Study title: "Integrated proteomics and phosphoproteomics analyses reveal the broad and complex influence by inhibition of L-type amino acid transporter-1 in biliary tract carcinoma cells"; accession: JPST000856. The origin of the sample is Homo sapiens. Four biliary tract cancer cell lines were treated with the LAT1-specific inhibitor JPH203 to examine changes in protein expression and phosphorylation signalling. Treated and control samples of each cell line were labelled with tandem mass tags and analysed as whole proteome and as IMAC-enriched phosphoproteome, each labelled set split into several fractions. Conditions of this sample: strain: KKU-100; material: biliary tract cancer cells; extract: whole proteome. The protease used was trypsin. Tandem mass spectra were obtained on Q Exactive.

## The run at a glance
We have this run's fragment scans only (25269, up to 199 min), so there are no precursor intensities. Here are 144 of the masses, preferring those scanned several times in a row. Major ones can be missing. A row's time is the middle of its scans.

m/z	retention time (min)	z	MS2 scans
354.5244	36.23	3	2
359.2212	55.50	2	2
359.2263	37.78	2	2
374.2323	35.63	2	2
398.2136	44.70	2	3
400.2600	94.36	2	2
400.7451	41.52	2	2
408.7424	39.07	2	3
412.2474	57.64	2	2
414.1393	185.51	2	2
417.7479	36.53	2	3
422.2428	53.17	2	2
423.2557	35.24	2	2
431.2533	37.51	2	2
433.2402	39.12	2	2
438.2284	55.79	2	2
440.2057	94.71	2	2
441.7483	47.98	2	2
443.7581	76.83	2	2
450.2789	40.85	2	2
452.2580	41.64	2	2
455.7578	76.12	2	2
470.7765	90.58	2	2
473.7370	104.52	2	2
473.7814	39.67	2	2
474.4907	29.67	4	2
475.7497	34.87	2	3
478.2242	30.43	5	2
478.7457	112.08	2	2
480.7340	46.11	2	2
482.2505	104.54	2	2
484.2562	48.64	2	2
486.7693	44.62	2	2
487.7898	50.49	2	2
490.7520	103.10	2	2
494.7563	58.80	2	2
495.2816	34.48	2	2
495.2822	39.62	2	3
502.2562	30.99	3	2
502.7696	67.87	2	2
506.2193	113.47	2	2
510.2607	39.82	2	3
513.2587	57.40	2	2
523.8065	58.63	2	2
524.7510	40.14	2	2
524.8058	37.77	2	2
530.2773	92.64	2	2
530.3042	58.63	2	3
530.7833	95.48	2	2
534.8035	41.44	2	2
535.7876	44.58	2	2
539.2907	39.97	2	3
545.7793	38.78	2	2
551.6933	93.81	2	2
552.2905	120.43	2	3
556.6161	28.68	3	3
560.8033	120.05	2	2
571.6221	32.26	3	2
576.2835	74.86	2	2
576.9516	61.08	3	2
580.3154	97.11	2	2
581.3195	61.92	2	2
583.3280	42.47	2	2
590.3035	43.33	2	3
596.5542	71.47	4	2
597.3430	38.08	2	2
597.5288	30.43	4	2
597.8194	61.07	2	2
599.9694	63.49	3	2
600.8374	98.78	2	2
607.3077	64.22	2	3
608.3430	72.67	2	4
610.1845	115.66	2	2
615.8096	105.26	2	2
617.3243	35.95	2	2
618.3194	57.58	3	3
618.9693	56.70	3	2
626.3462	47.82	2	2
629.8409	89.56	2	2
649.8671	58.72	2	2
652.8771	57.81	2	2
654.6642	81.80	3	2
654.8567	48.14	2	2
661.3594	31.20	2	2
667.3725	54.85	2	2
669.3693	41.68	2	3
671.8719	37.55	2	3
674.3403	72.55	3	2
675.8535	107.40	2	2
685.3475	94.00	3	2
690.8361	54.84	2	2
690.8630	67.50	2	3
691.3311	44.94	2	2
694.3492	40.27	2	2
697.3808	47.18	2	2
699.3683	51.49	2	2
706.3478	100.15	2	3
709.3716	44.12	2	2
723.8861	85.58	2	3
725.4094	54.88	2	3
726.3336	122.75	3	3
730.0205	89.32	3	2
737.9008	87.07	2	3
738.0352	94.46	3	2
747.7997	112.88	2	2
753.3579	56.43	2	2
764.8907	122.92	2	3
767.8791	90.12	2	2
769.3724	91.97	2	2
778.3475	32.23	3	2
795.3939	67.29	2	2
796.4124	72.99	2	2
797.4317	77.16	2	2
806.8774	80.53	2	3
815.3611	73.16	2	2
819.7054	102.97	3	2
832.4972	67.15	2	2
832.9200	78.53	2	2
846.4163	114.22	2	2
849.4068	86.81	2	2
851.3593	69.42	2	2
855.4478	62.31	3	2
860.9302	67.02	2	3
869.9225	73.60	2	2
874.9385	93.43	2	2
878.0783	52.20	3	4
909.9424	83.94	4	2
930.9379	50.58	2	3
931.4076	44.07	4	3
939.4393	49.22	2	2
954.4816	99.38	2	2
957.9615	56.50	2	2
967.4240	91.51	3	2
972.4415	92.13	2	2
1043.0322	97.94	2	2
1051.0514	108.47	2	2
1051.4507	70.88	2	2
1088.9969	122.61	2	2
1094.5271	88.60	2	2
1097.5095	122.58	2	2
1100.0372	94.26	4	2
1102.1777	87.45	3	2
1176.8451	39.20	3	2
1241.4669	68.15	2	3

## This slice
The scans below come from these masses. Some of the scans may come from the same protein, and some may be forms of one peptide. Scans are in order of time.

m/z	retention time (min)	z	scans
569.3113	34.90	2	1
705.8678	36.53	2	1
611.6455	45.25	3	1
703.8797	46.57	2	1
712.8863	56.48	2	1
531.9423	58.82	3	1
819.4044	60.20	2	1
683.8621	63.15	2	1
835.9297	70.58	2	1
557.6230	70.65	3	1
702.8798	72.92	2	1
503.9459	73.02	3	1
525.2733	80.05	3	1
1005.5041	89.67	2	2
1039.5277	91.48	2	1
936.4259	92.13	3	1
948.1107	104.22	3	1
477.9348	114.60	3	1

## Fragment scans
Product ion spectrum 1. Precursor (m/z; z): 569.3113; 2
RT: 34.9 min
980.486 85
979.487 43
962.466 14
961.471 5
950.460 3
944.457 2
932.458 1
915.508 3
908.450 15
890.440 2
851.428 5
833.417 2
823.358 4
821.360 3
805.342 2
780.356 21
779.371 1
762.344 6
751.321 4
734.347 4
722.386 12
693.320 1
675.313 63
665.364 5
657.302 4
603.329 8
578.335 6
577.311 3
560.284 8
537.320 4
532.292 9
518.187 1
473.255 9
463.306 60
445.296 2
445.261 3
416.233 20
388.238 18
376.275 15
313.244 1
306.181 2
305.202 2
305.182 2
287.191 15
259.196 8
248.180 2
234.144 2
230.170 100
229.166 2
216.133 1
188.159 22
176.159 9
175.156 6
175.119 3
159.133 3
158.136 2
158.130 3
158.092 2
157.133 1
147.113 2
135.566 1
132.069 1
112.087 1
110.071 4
Interpreted peaks:
- whole tag, 230.17
- b5, 675.31
- y2, 463.31
- b2, 416.23
- a2, 388.24
- y1, 376.28
- b1, 287.19
- y5, 722.39
- b3, 473.26
- a4, 532.29
- a1, 259.20
- b4, 560.28
- y3, 578.34
- b6, 762.34
- y6, 851.43
- y4, 665.36
- b5-18, 657.30
- a6, 734.35
- a3, 445.26
- y6-18, 833.42
- y2-18, 445.30
Peptide call: [+229.1629]-GEGSDSK[+229.1629] [near certain]
Protein: La-related protein 1 (LARP1, Q6PKG0)

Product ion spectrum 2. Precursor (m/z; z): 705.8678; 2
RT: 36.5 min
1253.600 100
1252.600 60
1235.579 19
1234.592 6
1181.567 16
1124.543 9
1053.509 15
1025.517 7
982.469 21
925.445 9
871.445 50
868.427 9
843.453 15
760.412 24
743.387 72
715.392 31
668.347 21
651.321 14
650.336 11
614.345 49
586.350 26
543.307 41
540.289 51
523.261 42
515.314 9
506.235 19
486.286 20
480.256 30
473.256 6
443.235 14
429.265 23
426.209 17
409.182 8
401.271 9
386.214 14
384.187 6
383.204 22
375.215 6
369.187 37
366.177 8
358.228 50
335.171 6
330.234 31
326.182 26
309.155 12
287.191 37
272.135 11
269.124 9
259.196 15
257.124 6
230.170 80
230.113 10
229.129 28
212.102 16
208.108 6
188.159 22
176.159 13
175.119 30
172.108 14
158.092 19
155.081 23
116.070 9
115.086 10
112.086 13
Interpreted peaks:
- whole tag, 230.17
- b7, 743.39
- y6, 540.29
- b2, 358.23
- b8, 871.45
- b6, 614.35
- y6-17, 523.26
- b5, 543.31
- b1, 287.19
- y4-17, 369.19
- a7, 715.39
- a2, 330.23
- y1, 175.12
- a6, 586.35
- b3, 429.27
- PG internal, 155.08
- y11, 982.47
- y7, 668.35
- b4, 486.29
- y1-17, 158.09
- y5-17, 426.21
- GPG internal, 212.10
- a8, 843.45
- y12, 1053.51
- a1, 259.20
- y4, 386.21
- y5, 443.24
- y7-17, 651.32
- imm. R-17, 112.09
- PGPG internal, 309.16
- y3-17, 272.14
- y9, 868.43
- a5, 515.31
- y10, 925.45
- a3, 401.27
- y13, 1124.54
- GPGG internal, 269.12
- PGPGG internal, 366.18
- b10, 1025.52
- AAGG internal, 257.12
Peptide call: [+229.1629]-GAAGGAEQPGPGGR [near certain]
Protein: Ethanolamine-phosphate cytidylyltransferase (PCYT2, Q99447)

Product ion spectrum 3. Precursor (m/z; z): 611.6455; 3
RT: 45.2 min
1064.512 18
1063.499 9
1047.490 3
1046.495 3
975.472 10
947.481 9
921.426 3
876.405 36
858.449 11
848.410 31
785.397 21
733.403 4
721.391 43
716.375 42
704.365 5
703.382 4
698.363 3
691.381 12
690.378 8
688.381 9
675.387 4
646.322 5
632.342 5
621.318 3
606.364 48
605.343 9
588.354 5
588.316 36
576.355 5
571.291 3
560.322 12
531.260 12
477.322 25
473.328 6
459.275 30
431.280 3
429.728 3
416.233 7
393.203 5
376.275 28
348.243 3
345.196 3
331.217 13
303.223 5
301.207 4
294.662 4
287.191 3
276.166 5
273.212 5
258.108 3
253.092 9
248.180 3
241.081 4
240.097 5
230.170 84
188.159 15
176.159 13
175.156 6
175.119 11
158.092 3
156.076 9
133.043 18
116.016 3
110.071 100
Interpreted peaks:
- imm. H, 110.07
- whole tag, 230.17
- y3, 606.36
- y4, 721.39
- b4, 716.38
- b5, 876.41
- b3, 588.32
- a5, 848.41
- b2, 459.28
- y1, 376.28
- y2, 477.32
- imm. C(cam), 133.04
- b1, 331.22
- a3, 560.32
- y5, 858.45
- b6, 975.47
- HN[+0.9840] internal, 253.09
- a6, 947.48
- a4, 688.38
- y4-17, 704.37
- a1, 303.22
- QE-18 internal, 240.10
- y3-18, 588.35
- y4-18, 703.38
- a2, 431.28
- y5(2+), 429.73
- b3-17, 571.29
- b4-18, 698.36
- QE internal, 258.11
Peptide call: [+229.1629]-TQEQC[+57.0215]VHN[+0.9840]ETK[+229.1629] [near certain]
Protein: Dynamin-like GTPase OPA1, mitochondrial (OPA1, O60313)

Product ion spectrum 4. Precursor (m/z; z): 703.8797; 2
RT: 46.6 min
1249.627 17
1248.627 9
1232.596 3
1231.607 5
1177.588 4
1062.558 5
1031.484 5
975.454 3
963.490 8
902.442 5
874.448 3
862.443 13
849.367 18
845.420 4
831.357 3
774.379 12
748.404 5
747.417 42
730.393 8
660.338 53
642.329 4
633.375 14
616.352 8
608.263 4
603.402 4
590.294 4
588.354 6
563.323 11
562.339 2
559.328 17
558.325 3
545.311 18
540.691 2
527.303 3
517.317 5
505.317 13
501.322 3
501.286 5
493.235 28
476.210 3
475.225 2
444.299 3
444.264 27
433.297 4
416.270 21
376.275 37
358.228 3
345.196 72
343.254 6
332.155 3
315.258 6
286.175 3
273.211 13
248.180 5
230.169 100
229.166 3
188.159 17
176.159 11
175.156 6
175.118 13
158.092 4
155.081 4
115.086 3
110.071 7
Interpreted peaks:
- whole tag, 230.17
- b4, 660.34
- y4, 747.42
- y1, 376.28
- y3, 633.38
- y2, 505.32
- b5, 774.38
- y4-17, 730.39
- y3-17, 616.35
- b6, 902.44
- b7, 1031.48
- b4-18, 642.33
- b1, 358.23
Peptide call: [+229.1629]-QMNGNQEK[+229.1629] [toss-up]
Protein: Partitioning defective 3 homolog (PARD3, Q8TEW0), if the peptide is right

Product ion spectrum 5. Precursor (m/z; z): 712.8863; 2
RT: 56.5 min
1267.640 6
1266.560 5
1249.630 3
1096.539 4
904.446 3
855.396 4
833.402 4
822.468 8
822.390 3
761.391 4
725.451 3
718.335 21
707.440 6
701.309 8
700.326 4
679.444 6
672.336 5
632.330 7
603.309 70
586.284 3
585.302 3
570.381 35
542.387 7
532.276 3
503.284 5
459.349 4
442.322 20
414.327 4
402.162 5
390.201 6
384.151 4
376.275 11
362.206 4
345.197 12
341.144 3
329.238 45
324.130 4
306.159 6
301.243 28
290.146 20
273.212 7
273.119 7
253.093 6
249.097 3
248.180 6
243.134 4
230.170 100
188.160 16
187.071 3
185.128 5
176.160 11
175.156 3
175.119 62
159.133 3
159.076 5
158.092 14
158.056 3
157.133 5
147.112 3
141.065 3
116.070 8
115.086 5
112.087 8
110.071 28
Interpreted peaks:
- whole tag, 230.17
- y5, 603.31
- y1, 175.12
- b1, 329.24
- b3, 570.38
- a1, 301.24
- imm. H, 110.07
- y6, 718.34
- b2, 442.32
- y2, 290.15
- y1-17, 158.09
- imm. R-17, 112.09
- b5, 822.47
- y6-17, 701.31
- y2-17, 273.12
- a3, 542.39
- HN[+0.9840] internal, 253.09
- a4, 679.44
- b4, 707.44
- AL internal, 185.13
- AL-28 internal, 157.13
- y3-17, 402.16
- N[+0.9840]A-28 internal, 159.08
- y7, 855.40
- LE internal, 243.13
- HN[+0.9840]A internal, 324.13
- a2, 414.33
- y6-18, 700.33
- y9, 1096.54
- y5-17, 586.28
- y5-18, 585.30
- y4, 532.28
- N[+0.9840]A internal, 187.07
Peptide call: [+229.1629]-VIQHN[+0.9840]ALEDR [near certain]
Protein: Dynamin-like GTPase OPA1, mitochondrial (OPA1, O60313)

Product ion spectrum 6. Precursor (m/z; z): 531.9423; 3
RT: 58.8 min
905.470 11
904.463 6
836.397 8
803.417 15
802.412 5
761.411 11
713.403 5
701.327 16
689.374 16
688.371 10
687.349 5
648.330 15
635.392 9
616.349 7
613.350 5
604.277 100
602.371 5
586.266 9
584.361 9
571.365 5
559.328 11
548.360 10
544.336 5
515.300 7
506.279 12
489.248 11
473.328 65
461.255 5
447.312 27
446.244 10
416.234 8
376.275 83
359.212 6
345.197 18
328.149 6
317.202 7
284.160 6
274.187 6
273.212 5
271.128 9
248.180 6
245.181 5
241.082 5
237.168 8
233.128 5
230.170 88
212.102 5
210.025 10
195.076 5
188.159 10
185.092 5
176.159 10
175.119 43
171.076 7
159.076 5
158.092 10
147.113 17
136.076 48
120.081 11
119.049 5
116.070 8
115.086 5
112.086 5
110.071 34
Interpreted peaks:
- b4, 604.28
- whole tag, 230.17
- y1, 376.28
- y2, 473.33
- imm. Y, 136.08
- b1, 345.20
- b5, 701.33
- b3, 489.25
- y3-18, 584.36
- b4-18, 586.27
- y2(2+), 237.17
- a1, 317.20
- a3, 461.26
- y4-17, 713.40
- y3, 602.37
Peptide call: [+229.1629]-DGSDPYQEPK[+229.1629] [near certain]
Protein: Ethanolamine-phosphate cytidylyltransferase (PCYT2, Q99447)

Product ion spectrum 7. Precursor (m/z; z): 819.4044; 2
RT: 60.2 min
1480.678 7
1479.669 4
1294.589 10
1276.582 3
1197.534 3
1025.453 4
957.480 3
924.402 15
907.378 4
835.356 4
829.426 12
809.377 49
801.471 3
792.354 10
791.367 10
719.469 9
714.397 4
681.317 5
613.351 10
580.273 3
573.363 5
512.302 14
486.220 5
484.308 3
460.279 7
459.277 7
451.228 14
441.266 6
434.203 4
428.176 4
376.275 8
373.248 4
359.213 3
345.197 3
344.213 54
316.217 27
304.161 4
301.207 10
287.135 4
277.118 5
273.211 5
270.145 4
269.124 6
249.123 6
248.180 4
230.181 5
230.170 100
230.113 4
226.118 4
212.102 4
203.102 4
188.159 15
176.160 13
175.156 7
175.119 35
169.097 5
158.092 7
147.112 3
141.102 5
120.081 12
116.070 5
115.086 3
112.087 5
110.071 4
Interpreted peaks:
- whole tag, 230.17
- b1, 344.21
- y6, 809.38
- y1, 175.12
- a1, 316.22
- y7, 924.40
- y3, 451.23
- b3, 512.30
- imm. F, 120.08
- b6, 829.43
- y6-17, 792.35
- b4, 613.35
- y11, 1294.59
- y6-18, 791.37
- y1-17, 158.09
- EF-28 internal, 249.12
- b2, 441.27
- EF internal, 277.12
- PA internal, 169.10
- y5, 681.32
- PATTN[+0.9840] internal, 486.22
- PA-28 internal, 141.10
- imm. R-17, 112.09
- b5, 714.40
- QT-18 internal, 212.10
- y7-17, 907.38
- PAT internal, 270.15
- y2-17, 287.14
- y2, 304.16
- TT internal, 203.10
- y8, 1025.45
- QT internal, 230.11
- y3-17, 434.20
- y4, 580.27
- a3, 484.31
- b7, 957.48
- y11-18, 1276.58
- y10, 1197.53
Peptide call: [+229.1629]-NPATTN[+0.9840]QTEFER [near certain]
Protein: Cyclin-dependent kinase 9 (CDK9, P50750)

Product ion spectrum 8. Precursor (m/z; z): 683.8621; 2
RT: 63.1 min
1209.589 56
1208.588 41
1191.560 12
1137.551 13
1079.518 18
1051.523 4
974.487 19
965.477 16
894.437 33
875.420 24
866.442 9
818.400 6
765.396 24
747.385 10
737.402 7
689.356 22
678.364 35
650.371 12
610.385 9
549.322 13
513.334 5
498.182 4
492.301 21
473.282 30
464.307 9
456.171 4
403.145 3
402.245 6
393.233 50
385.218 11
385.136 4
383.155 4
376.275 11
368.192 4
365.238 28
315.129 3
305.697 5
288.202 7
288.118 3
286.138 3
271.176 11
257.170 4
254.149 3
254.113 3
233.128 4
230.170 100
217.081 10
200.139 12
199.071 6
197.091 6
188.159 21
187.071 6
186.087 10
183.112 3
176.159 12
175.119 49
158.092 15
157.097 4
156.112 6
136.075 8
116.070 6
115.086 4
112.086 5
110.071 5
Interpreted peaks:
- whole tag, 230.17
- b1, 393.23
- y1, 175.12
- b4, 678.36
- b6, 894.44
- y4, 473.28
- a1, 365.24
- y8, 875.42
- b5, 765.40
- y6, 689.36
- b2, 492.30
- y9, 974.49
- b8, 1079.52
- b7, 965.48
- y1-17, 158.09
- b3, 549.32
- a4, 650.37
- y2-17, 271.18
- y3-17, 385.22
- ES internal, 217.08
- b5-18, 747.39
- AN internal, 186.09
- a2, 464.31
- a6, 866.44
- imm. Y, 136.08
- y2, 288.20
- a5, 737.40
- GE internal, 187.07
- y3, 402.25
- ES-18 internal, 199.07
- y7, 818.40
- imm. R-17, 112.09
- a8, 1051.52
- VG internal, 157.10
- SEA internal, 288.12
- VGE internal, 286.14
- GESE internal, 403.15
- EAN internal, 315.13
Peptide call: [+229.1629]-YVGESEANIR [near certain]
Protein: Vesicle-fusing ATPase (NSF, P46459)

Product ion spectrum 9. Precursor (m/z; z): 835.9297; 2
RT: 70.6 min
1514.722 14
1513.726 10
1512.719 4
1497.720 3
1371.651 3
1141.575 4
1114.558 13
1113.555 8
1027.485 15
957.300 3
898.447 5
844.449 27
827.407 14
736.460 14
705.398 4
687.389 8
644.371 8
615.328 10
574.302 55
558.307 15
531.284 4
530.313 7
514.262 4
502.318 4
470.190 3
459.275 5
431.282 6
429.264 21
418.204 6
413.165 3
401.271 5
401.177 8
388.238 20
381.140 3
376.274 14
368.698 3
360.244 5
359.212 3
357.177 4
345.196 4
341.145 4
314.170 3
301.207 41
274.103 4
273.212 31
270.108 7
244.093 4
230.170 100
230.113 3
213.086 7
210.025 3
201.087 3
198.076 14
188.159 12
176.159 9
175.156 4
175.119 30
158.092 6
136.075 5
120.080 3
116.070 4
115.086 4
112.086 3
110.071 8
Interpreted peaks:
- whole tag, 230.17
- b1, 301.21
- a1, 273.21
- y1, 175.12
- y8, 844.45
- b2, 429.26
- b8, 1027.49
- b3, 558.31
- b6, 827.41
- b4, 615.33
- y11, 1113.56
- y6, 644.37
- y4-17, 401.18
- a3, 530.31
- GPD internal, 270.11
- y4, 418.20
- y1-17, 158.09
- a2, 401.27
- b7, 898.45
- IGGE internal, 357.18
- y5-17, 514.26
- GPDA internal, 341.15
- GGE internal, 244.09
- y5, 531.28
- PDAE internal, 413.17
- imm. R-17, 112.09
- AEI internal, 314.17
Peptide call: [+229.1629]-AQEGPDAEIIGGER [near certain]
Protein: Nucleolar pre-ribosomal-associated protein 1 (URB1, O60287)

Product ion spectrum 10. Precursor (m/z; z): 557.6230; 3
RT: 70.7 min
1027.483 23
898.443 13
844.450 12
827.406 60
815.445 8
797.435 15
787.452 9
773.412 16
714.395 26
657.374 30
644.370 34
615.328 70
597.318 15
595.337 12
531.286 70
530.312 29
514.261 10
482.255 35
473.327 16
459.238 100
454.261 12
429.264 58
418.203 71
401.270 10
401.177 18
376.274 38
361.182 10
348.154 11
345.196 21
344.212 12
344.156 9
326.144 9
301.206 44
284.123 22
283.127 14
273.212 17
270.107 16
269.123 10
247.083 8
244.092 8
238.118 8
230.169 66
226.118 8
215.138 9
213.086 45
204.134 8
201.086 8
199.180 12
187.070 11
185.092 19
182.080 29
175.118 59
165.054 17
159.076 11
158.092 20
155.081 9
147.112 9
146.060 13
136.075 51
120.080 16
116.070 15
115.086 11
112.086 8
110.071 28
The same neutral mass as scan 9, at another charge and at about the same time. The peaks in common include scan 9's b6, b7, b8, y1, y4, y5, y6 and y8.
Interpreted peaks:
- y4, 418.20
- y5, 531.29
- b4, 615.33
- whole tag, 230.17
- b6, 827.41
- y1, 175.12
- b2, 429.26
- PD internal, 213.09
- b1, 301.21
- y6, 644.37
- a3, 530.31
- b8, 1027.48
- EGP internal, 284.12
- y1-17, 158.09
- PD-28 internal, 185.09
- y4-17, 401.18
- a1, 273.21
- GPD internal, 270.11
- y7, 773.41
- b4-18, 597.32
- b7, 898.44
- y8, 844.45
- EG internal, 187.07
- EG-28 internal, 159.08
- a2, 401.27
- y5-17, 514.26
- y3, 361.18
- GP internal, 155.08
- y3-17, 344.16
- imm. R-17, 112.09
- GGE internal, 244.09
- AE internal, 201.09
Peptide call: [+229.1629]-AQEGPDAEIIGGER [near certain]
Protein: Nucleolar pre-ribosomal-associated protein 1 (URB1, O60287)

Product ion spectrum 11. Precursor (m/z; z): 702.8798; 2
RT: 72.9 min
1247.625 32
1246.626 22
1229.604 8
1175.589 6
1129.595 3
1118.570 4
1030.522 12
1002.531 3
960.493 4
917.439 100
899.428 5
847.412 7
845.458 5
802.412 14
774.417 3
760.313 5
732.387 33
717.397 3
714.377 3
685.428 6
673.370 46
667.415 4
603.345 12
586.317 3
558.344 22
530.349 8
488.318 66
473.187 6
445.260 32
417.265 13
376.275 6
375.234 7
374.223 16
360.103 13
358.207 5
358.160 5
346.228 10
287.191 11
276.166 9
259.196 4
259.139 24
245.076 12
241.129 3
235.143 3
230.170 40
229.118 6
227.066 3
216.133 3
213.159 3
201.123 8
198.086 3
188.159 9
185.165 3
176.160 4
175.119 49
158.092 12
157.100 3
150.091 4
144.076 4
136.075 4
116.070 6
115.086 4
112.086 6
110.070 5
Interpreted peaks:
- b7, 917.44
- y4, 488.32
- y1, 175.12
- b5, 673.37
- whole tag, 230.17
- y6, 732.39
- b3, 445.26
- y2-17, 259.14
- b4, 558.34
- b2, 374.22
- b6, 802.41
- DED internal, 360.10
- a3, 417.27
- DE internal, 245.08
- b8, 1030.52
- y5, 603.35
- y1-17, 158.09
- b1, 287.19
- a2, 346.23
- y2, 276.17
- VT internal, 201.12
- a4, 530.35
- y3, 375.23
- y7, 847.41
- IDED internal, 473.19
- imm. R-17, 112.09
- ID internal, 229.12
- IDE internal, 358.16
- y3-17, 358.21
- b7-18, 899.43
- a1, 259.20
- y10, 1118.57
- y8, 960.49
- b9, 1129.60
- y5-17, 586.32
- a6, 774.42
- IV internal, 213.16
- DE-18 internal, 227.07
- IV-28 internal, 185.17
- a8, 1002.53
- y6-18, 714.38
Peptide call: [+229.1629]-GSAIDEDIVTR [near certain]
Protein: Torsin-1B (TOR1B, O14657)

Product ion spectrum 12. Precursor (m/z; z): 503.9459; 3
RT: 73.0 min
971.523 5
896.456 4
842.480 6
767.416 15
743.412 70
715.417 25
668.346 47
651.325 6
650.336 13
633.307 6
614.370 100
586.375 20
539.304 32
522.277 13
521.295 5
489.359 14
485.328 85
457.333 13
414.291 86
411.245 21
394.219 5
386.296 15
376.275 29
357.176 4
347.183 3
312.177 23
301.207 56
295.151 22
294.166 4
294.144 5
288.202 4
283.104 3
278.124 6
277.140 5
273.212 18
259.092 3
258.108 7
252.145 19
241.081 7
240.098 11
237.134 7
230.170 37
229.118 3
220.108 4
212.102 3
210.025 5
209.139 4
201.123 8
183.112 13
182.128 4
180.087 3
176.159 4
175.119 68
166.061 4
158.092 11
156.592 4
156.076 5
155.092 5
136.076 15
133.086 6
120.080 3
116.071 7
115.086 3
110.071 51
Interpreted peaks:
- b4, 614.37
- b2, 414.29
- b3, 485.33
- b5, 743.41
- y1, 175.12
- b1, 301.21
- imm. H, 110.07
- y5, 668.35
- whole tag, 230.17
- y4, 539.30
- a5, 715.42
- y2, 312.18
- y2-17, 295.15
- y3, 411.25
- a4, 586.38
- a1, 273.21
- a2, 386.30
- y6, 767.42
- y4-17, 522.28
- a3, 457.33
- y5-18, 650.34
- y1-17, 158.09
- EQ-18 internal, 240.10
- EV-28 internal, 201.12
- VH internal, 237.13
- EQ internal, 258.11
- EE-18 internal, 241.08
- y5-17, 651.33
- b6, 842.48
- y3-17, 394.22
- y4-18, 521.30
- b7, 971.52
- VH-28 internal, 209.14
- y2-18, 294.17
- y7, 896.46
- y2(2+), 156.59
- VEQ internal, 357.18
- EV internal, 229.12
- EE internal, 259.09
Peptide call: [+229.1629]-ALAEEVEQVHR [near certain]
Protein: Apolipoprotein L2 (APOL2, Q9BQE5)

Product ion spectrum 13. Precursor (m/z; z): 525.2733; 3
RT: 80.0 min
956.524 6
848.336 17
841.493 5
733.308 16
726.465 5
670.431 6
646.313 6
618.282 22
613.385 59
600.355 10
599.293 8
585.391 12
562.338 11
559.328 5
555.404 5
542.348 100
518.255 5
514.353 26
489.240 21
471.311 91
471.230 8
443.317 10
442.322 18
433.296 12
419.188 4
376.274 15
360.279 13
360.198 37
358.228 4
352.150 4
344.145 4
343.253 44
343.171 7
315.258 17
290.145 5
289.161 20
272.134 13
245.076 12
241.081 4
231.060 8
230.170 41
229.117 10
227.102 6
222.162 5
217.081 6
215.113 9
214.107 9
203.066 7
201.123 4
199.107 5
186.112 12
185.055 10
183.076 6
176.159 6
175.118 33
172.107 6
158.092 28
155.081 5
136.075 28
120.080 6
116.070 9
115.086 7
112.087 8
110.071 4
Interpreted peaks:
- b3, 542.35
- b2, 471.31
- b4, 613.39
- b1, 343.25
- whole tag, 230.17
- y4, 360.20
- y1, 175.12
- y1-17, 158.09
- a3, 514.35
- y6, 618.28
- y5, 489.24
- y3, 289.16
- a1, 315.26
- y8, 848.34
- y7, 733.31
- y3-17, 272.13
- a4, 585.39
- DE internal, 245.08
- LD internal, 229.12
- a2, 443.32
- y2-17, 215.11
- DD internal, 231.06
- y5-18, 471.23
- imm. R-17, 112.09
- DD-28 internal, 203.07
- y4-17, 343.17
- DE-28 internal, 217.08
- b7, 956.52
- b6, 841.49
- b5, 726.47
- LD-28 internal, 201.12
- LDD internal, 344.15
Peptide call: [+229.1629]-LQAALDDEEAGGR [near certain]
Protein: Heterogeneous nuclear ribonucleoprotein U (HNRNPU, Q00839)

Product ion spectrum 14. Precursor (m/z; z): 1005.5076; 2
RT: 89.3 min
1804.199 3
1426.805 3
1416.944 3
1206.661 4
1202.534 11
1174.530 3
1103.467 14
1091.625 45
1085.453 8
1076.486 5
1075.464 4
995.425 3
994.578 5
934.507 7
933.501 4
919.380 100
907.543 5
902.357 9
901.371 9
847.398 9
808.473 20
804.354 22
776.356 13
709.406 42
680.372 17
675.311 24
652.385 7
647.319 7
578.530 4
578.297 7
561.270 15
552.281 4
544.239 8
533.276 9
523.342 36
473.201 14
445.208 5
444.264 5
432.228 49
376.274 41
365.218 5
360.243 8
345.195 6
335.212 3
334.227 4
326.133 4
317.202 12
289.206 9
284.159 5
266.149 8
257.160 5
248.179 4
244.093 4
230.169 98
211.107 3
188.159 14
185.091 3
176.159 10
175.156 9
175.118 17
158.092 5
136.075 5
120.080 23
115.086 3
Interpreted peaks:
- b6, 919.38
- whole tag, 230.17
- b2, 432.23
- y8, 1091.63
- y4, 709.41
- y1, 376.27
- y2, 523.34
- b4, 675.31
- imm. F, 120.08
- b5, 804.35
- y5, 808.47
- b3, 561.27
- b8, 1103.47
- a5, 776.36
- b1, 317.20
- b9, 1202.53
- b6-18, 901.37
- a3, 533.28
- a1, 289.21
- b6-17, 902.36
- b8-18, 1085.45
- PSV-18 internal, 266.15
- a4, 647.32
- y3, 652.39
- y7, 994.58
- y6, 907.54
- PSV internal, 284.16
- a8, 1075.46
- EN internal, 244.09
- y9, 1206.66
- PS internal, 185.09
Peptide call: [+229.1629]-SDENEDPSVVGEFK[+229.1629] [near certain]
Protein: Myoferlin (MYOF, Q9NZM1)

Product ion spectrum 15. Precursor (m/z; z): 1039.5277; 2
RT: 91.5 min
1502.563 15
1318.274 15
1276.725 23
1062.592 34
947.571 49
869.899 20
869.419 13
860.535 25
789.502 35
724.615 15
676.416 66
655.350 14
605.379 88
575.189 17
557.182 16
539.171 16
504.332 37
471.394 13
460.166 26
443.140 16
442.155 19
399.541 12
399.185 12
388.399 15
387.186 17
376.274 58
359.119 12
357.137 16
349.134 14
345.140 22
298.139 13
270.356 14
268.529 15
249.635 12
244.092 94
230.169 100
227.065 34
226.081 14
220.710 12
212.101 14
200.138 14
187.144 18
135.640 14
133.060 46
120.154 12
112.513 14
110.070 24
Interpreted peaks:
- whole tag, 230.17
- b2, 244.09
- y3, 605.38
- y4, 676.42
- y1, 376.27
- y7, 947.57
- y2, 504.33
- y5, 789.50
- y8, 1062.59
- b2-17, 227.07
- b4, 460.17
- y6, 860.54
- y10, 1276.73
- b3, 345.14
- b4-18, 442.16
- b5, 575.19
- IDSA internal, 387.19
- b4-17, 443.14
- b5-18, 557.18
- b2-18, 226.08
- DDQ internal, 359.12
Peptide call: DQTDDQVTIDSALATQK[+229.1629] [near certain]
Protein: Isocitrate dehydrogenase [NADP], mitochondrial (IDH2, P48735)

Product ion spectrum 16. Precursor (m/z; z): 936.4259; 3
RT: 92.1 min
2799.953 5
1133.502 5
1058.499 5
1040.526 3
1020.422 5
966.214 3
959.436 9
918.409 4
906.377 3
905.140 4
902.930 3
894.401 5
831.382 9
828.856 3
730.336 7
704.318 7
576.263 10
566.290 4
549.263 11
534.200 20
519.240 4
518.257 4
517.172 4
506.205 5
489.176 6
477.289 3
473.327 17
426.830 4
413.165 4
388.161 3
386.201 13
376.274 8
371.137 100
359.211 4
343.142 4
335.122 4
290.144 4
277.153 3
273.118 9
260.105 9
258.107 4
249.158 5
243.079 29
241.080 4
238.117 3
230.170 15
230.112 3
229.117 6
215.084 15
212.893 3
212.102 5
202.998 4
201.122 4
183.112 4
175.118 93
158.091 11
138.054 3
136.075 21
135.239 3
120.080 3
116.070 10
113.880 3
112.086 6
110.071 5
Interpreted peaks:
- y1, 175.12
- whole tag, 230.17
- GTQV internal, 386.20
- y1-17, 158.09
- b3, 576.26
- y2-17, 273.12
- b6, 831.38
- b7, 959.44
- b5, 730.34
- y6, 704.32
- imm. R-17, 112.09
- y9, 1020.42
- y10, 1133.50
- GPG internal, 212.10
- y2, 290.14
- b2, 519.24
- y4, 518.26
- b1, 359.21
- C[+57.0215]IN internal, 388.16
- y8, 906.38
Peptide call: [+229.1629]-EC[+57.0215]GPGTQVQ[+0.9840]EVVC[+57.0215]INSDGEEVDR [likely]; [+229.1629]-EC[+57.0215]GPGTQVQEVVC[+57.0215]INSDGEEVDR as its M+1 isotope [long shot]
Either deamidation, or the instrument picked a heavier isotope.
Protein: Thrombospondin type-1 domain-containing protein 7A (THSD7A, Q9UPZ6)

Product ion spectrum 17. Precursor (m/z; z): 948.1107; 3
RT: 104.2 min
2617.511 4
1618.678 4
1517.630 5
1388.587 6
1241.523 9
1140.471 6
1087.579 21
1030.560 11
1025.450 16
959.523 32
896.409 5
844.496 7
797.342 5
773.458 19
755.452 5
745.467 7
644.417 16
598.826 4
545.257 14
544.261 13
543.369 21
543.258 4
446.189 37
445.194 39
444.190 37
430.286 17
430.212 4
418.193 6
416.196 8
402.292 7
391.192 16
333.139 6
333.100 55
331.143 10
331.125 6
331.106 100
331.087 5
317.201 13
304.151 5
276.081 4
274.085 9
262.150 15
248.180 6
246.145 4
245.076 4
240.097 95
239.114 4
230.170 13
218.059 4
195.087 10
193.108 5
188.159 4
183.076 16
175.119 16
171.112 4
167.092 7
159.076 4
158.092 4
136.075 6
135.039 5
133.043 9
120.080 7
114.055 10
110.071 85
Interpreted peaks:
- imm. H, 110.07
- TDEV internal, 445.19
- b7, 959.52
- b3, 543.37
- b9, 1087.58
- b5, 773.46
- b2, 430.29
- b4, 644.42
- y3, 391.19
- y1, 175.12
- y8, 1025.45
- y2, 262.15
- b1, 317.20
- whole tag, 230.17
- b8, 1030.56
- y10, 1241.52
- a5, 745.47
- b6, 844.50
- imm. F, 120.08
- a2, 402.29
- imm. Y, 136.08
- y9, 1140.47
- y11, 1388.59
- y12, 1517.63
- y7, 896.41
- b5-18, 755.45
- y6, 797.34
- y13, 1618.68
- y1-17, 158.09
Peptide call: [+229.1629]-SLLTEADAGHTEFTDEVYQN[+0.9840]ESR [very likely]
Protein: Myoferlin (MYOF, Q9NZM1)

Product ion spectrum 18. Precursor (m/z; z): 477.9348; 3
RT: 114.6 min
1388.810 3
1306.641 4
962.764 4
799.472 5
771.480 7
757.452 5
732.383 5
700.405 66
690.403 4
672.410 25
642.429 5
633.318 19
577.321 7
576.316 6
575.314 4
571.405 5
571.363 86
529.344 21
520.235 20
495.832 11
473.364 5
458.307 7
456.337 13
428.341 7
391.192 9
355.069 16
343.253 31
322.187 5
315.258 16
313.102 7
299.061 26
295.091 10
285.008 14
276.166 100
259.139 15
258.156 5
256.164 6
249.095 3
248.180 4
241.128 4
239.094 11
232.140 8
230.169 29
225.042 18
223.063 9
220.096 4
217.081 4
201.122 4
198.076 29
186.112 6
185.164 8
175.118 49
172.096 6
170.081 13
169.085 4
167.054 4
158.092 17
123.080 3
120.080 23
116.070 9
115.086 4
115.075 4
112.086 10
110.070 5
Interpreted peaks:
- y2, 276.17
- b3, 571.36
- b4, 700.41
- y1, 175.12
- b1, 343.25
- whole tag, 230.17
- a4, 672.41
- y4, 520.24
- y5, 633.32
- y1-17, 158.09
- a1, 315.26
- y2-17, 259.14
- b2, 456.34
- imm. R-17, 112.09
- y3, 391.19
- a2, 428.34
- a5, 771.48
- b5, 799.47
- y6, 732.38
- y2-18, 258.16
- DT internal, 217.08
Peptide call: [+229.1629]-LIDEVIEDTR [near certain]
Protein: Myoferlin (MYOF, Q9NZM1)

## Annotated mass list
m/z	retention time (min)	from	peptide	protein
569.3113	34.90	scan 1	[+229.1629]-GEGSDSK[+229.1629]	LARP1
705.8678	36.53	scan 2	[+229.1629]-GAAGGAEQPGPGGR	PCYT2
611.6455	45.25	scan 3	[+229.1629]-TQEQC[+57.0215]VHN[+0.9840]ETK[+229.1629]	OPA1
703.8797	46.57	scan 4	[+229.1629]-QMNGNQEK[+229.1629] (only a guess)	PARD3, if the peptide is right
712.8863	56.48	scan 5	[+229.1629]-VIQHN[+0.9840]ALEDR	OPA1
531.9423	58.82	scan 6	[+229.1629]-DGSDPYQEPK[+229.1629]	PCYT2
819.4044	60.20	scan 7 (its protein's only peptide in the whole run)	[+229.1629]-NPATTN[+0.9840]QTEFER	CDK9 (rests on one peptide)
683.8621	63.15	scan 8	[+229.1629]-YVGESEANIR	NSF
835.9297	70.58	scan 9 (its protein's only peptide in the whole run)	[+229.1629]-AQEGPDAEIIGGER	URB1 (rests on one peptide)
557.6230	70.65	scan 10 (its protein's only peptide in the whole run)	[+229.1629]-AQEGPDAEIIGGER	URB1 (rests on one peptide)
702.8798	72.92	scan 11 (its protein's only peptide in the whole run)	[+229.1629]-GSAIDEDIVTR	TOR1B (rests on one peptide)
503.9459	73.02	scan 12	[+229.1629]-ALAEEVEQVHR	APOL2
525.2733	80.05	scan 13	[+229.1629]-LQAALDDEEAGGR	HNRNPU
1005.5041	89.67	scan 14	[+229.1629]-SDENEDPSVVGEFK[+229.1629]	MYOF
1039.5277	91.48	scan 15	DQTDDQVTIDSALATQK[+229.1629]	IDH2
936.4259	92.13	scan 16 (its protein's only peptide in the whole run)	[+229.1629]-EC[+57.0215]GPGTQVQ[+0.9840]EVVC[+57.0215]INSDGEEVDR (uncertain)	THSD7A (rests on one peptide)
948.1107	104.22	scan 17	[+229.1629]-SLLTEADAGHTEFTDEVYQN[+0.9840]ESR	MYOF
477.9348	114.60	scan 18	[+229.1629]-LIDEVIEDTR	MYOF

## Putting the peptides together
- Scans 2 and 6: 2 peptides of Ethanolamine-phosphate cytidylyltransferase (PCYT2, Q99447). These scans cover residues 7-20 and 317-326 of its 389 residues.
- Scans 3 and 5: 2 peptides of Dynamin-like GTPase OPA1, mitochondrial (OPA1, O60313). These scans cover residues 724-733 and 782-792 of its 960 residues.
- Scans 14, 17 and 18: 3 peptides of Myoferlin (MYOF, Q9NZM1). These scans cover residues 694-703, 918-940 and 1508-1521 of its 2061 residues.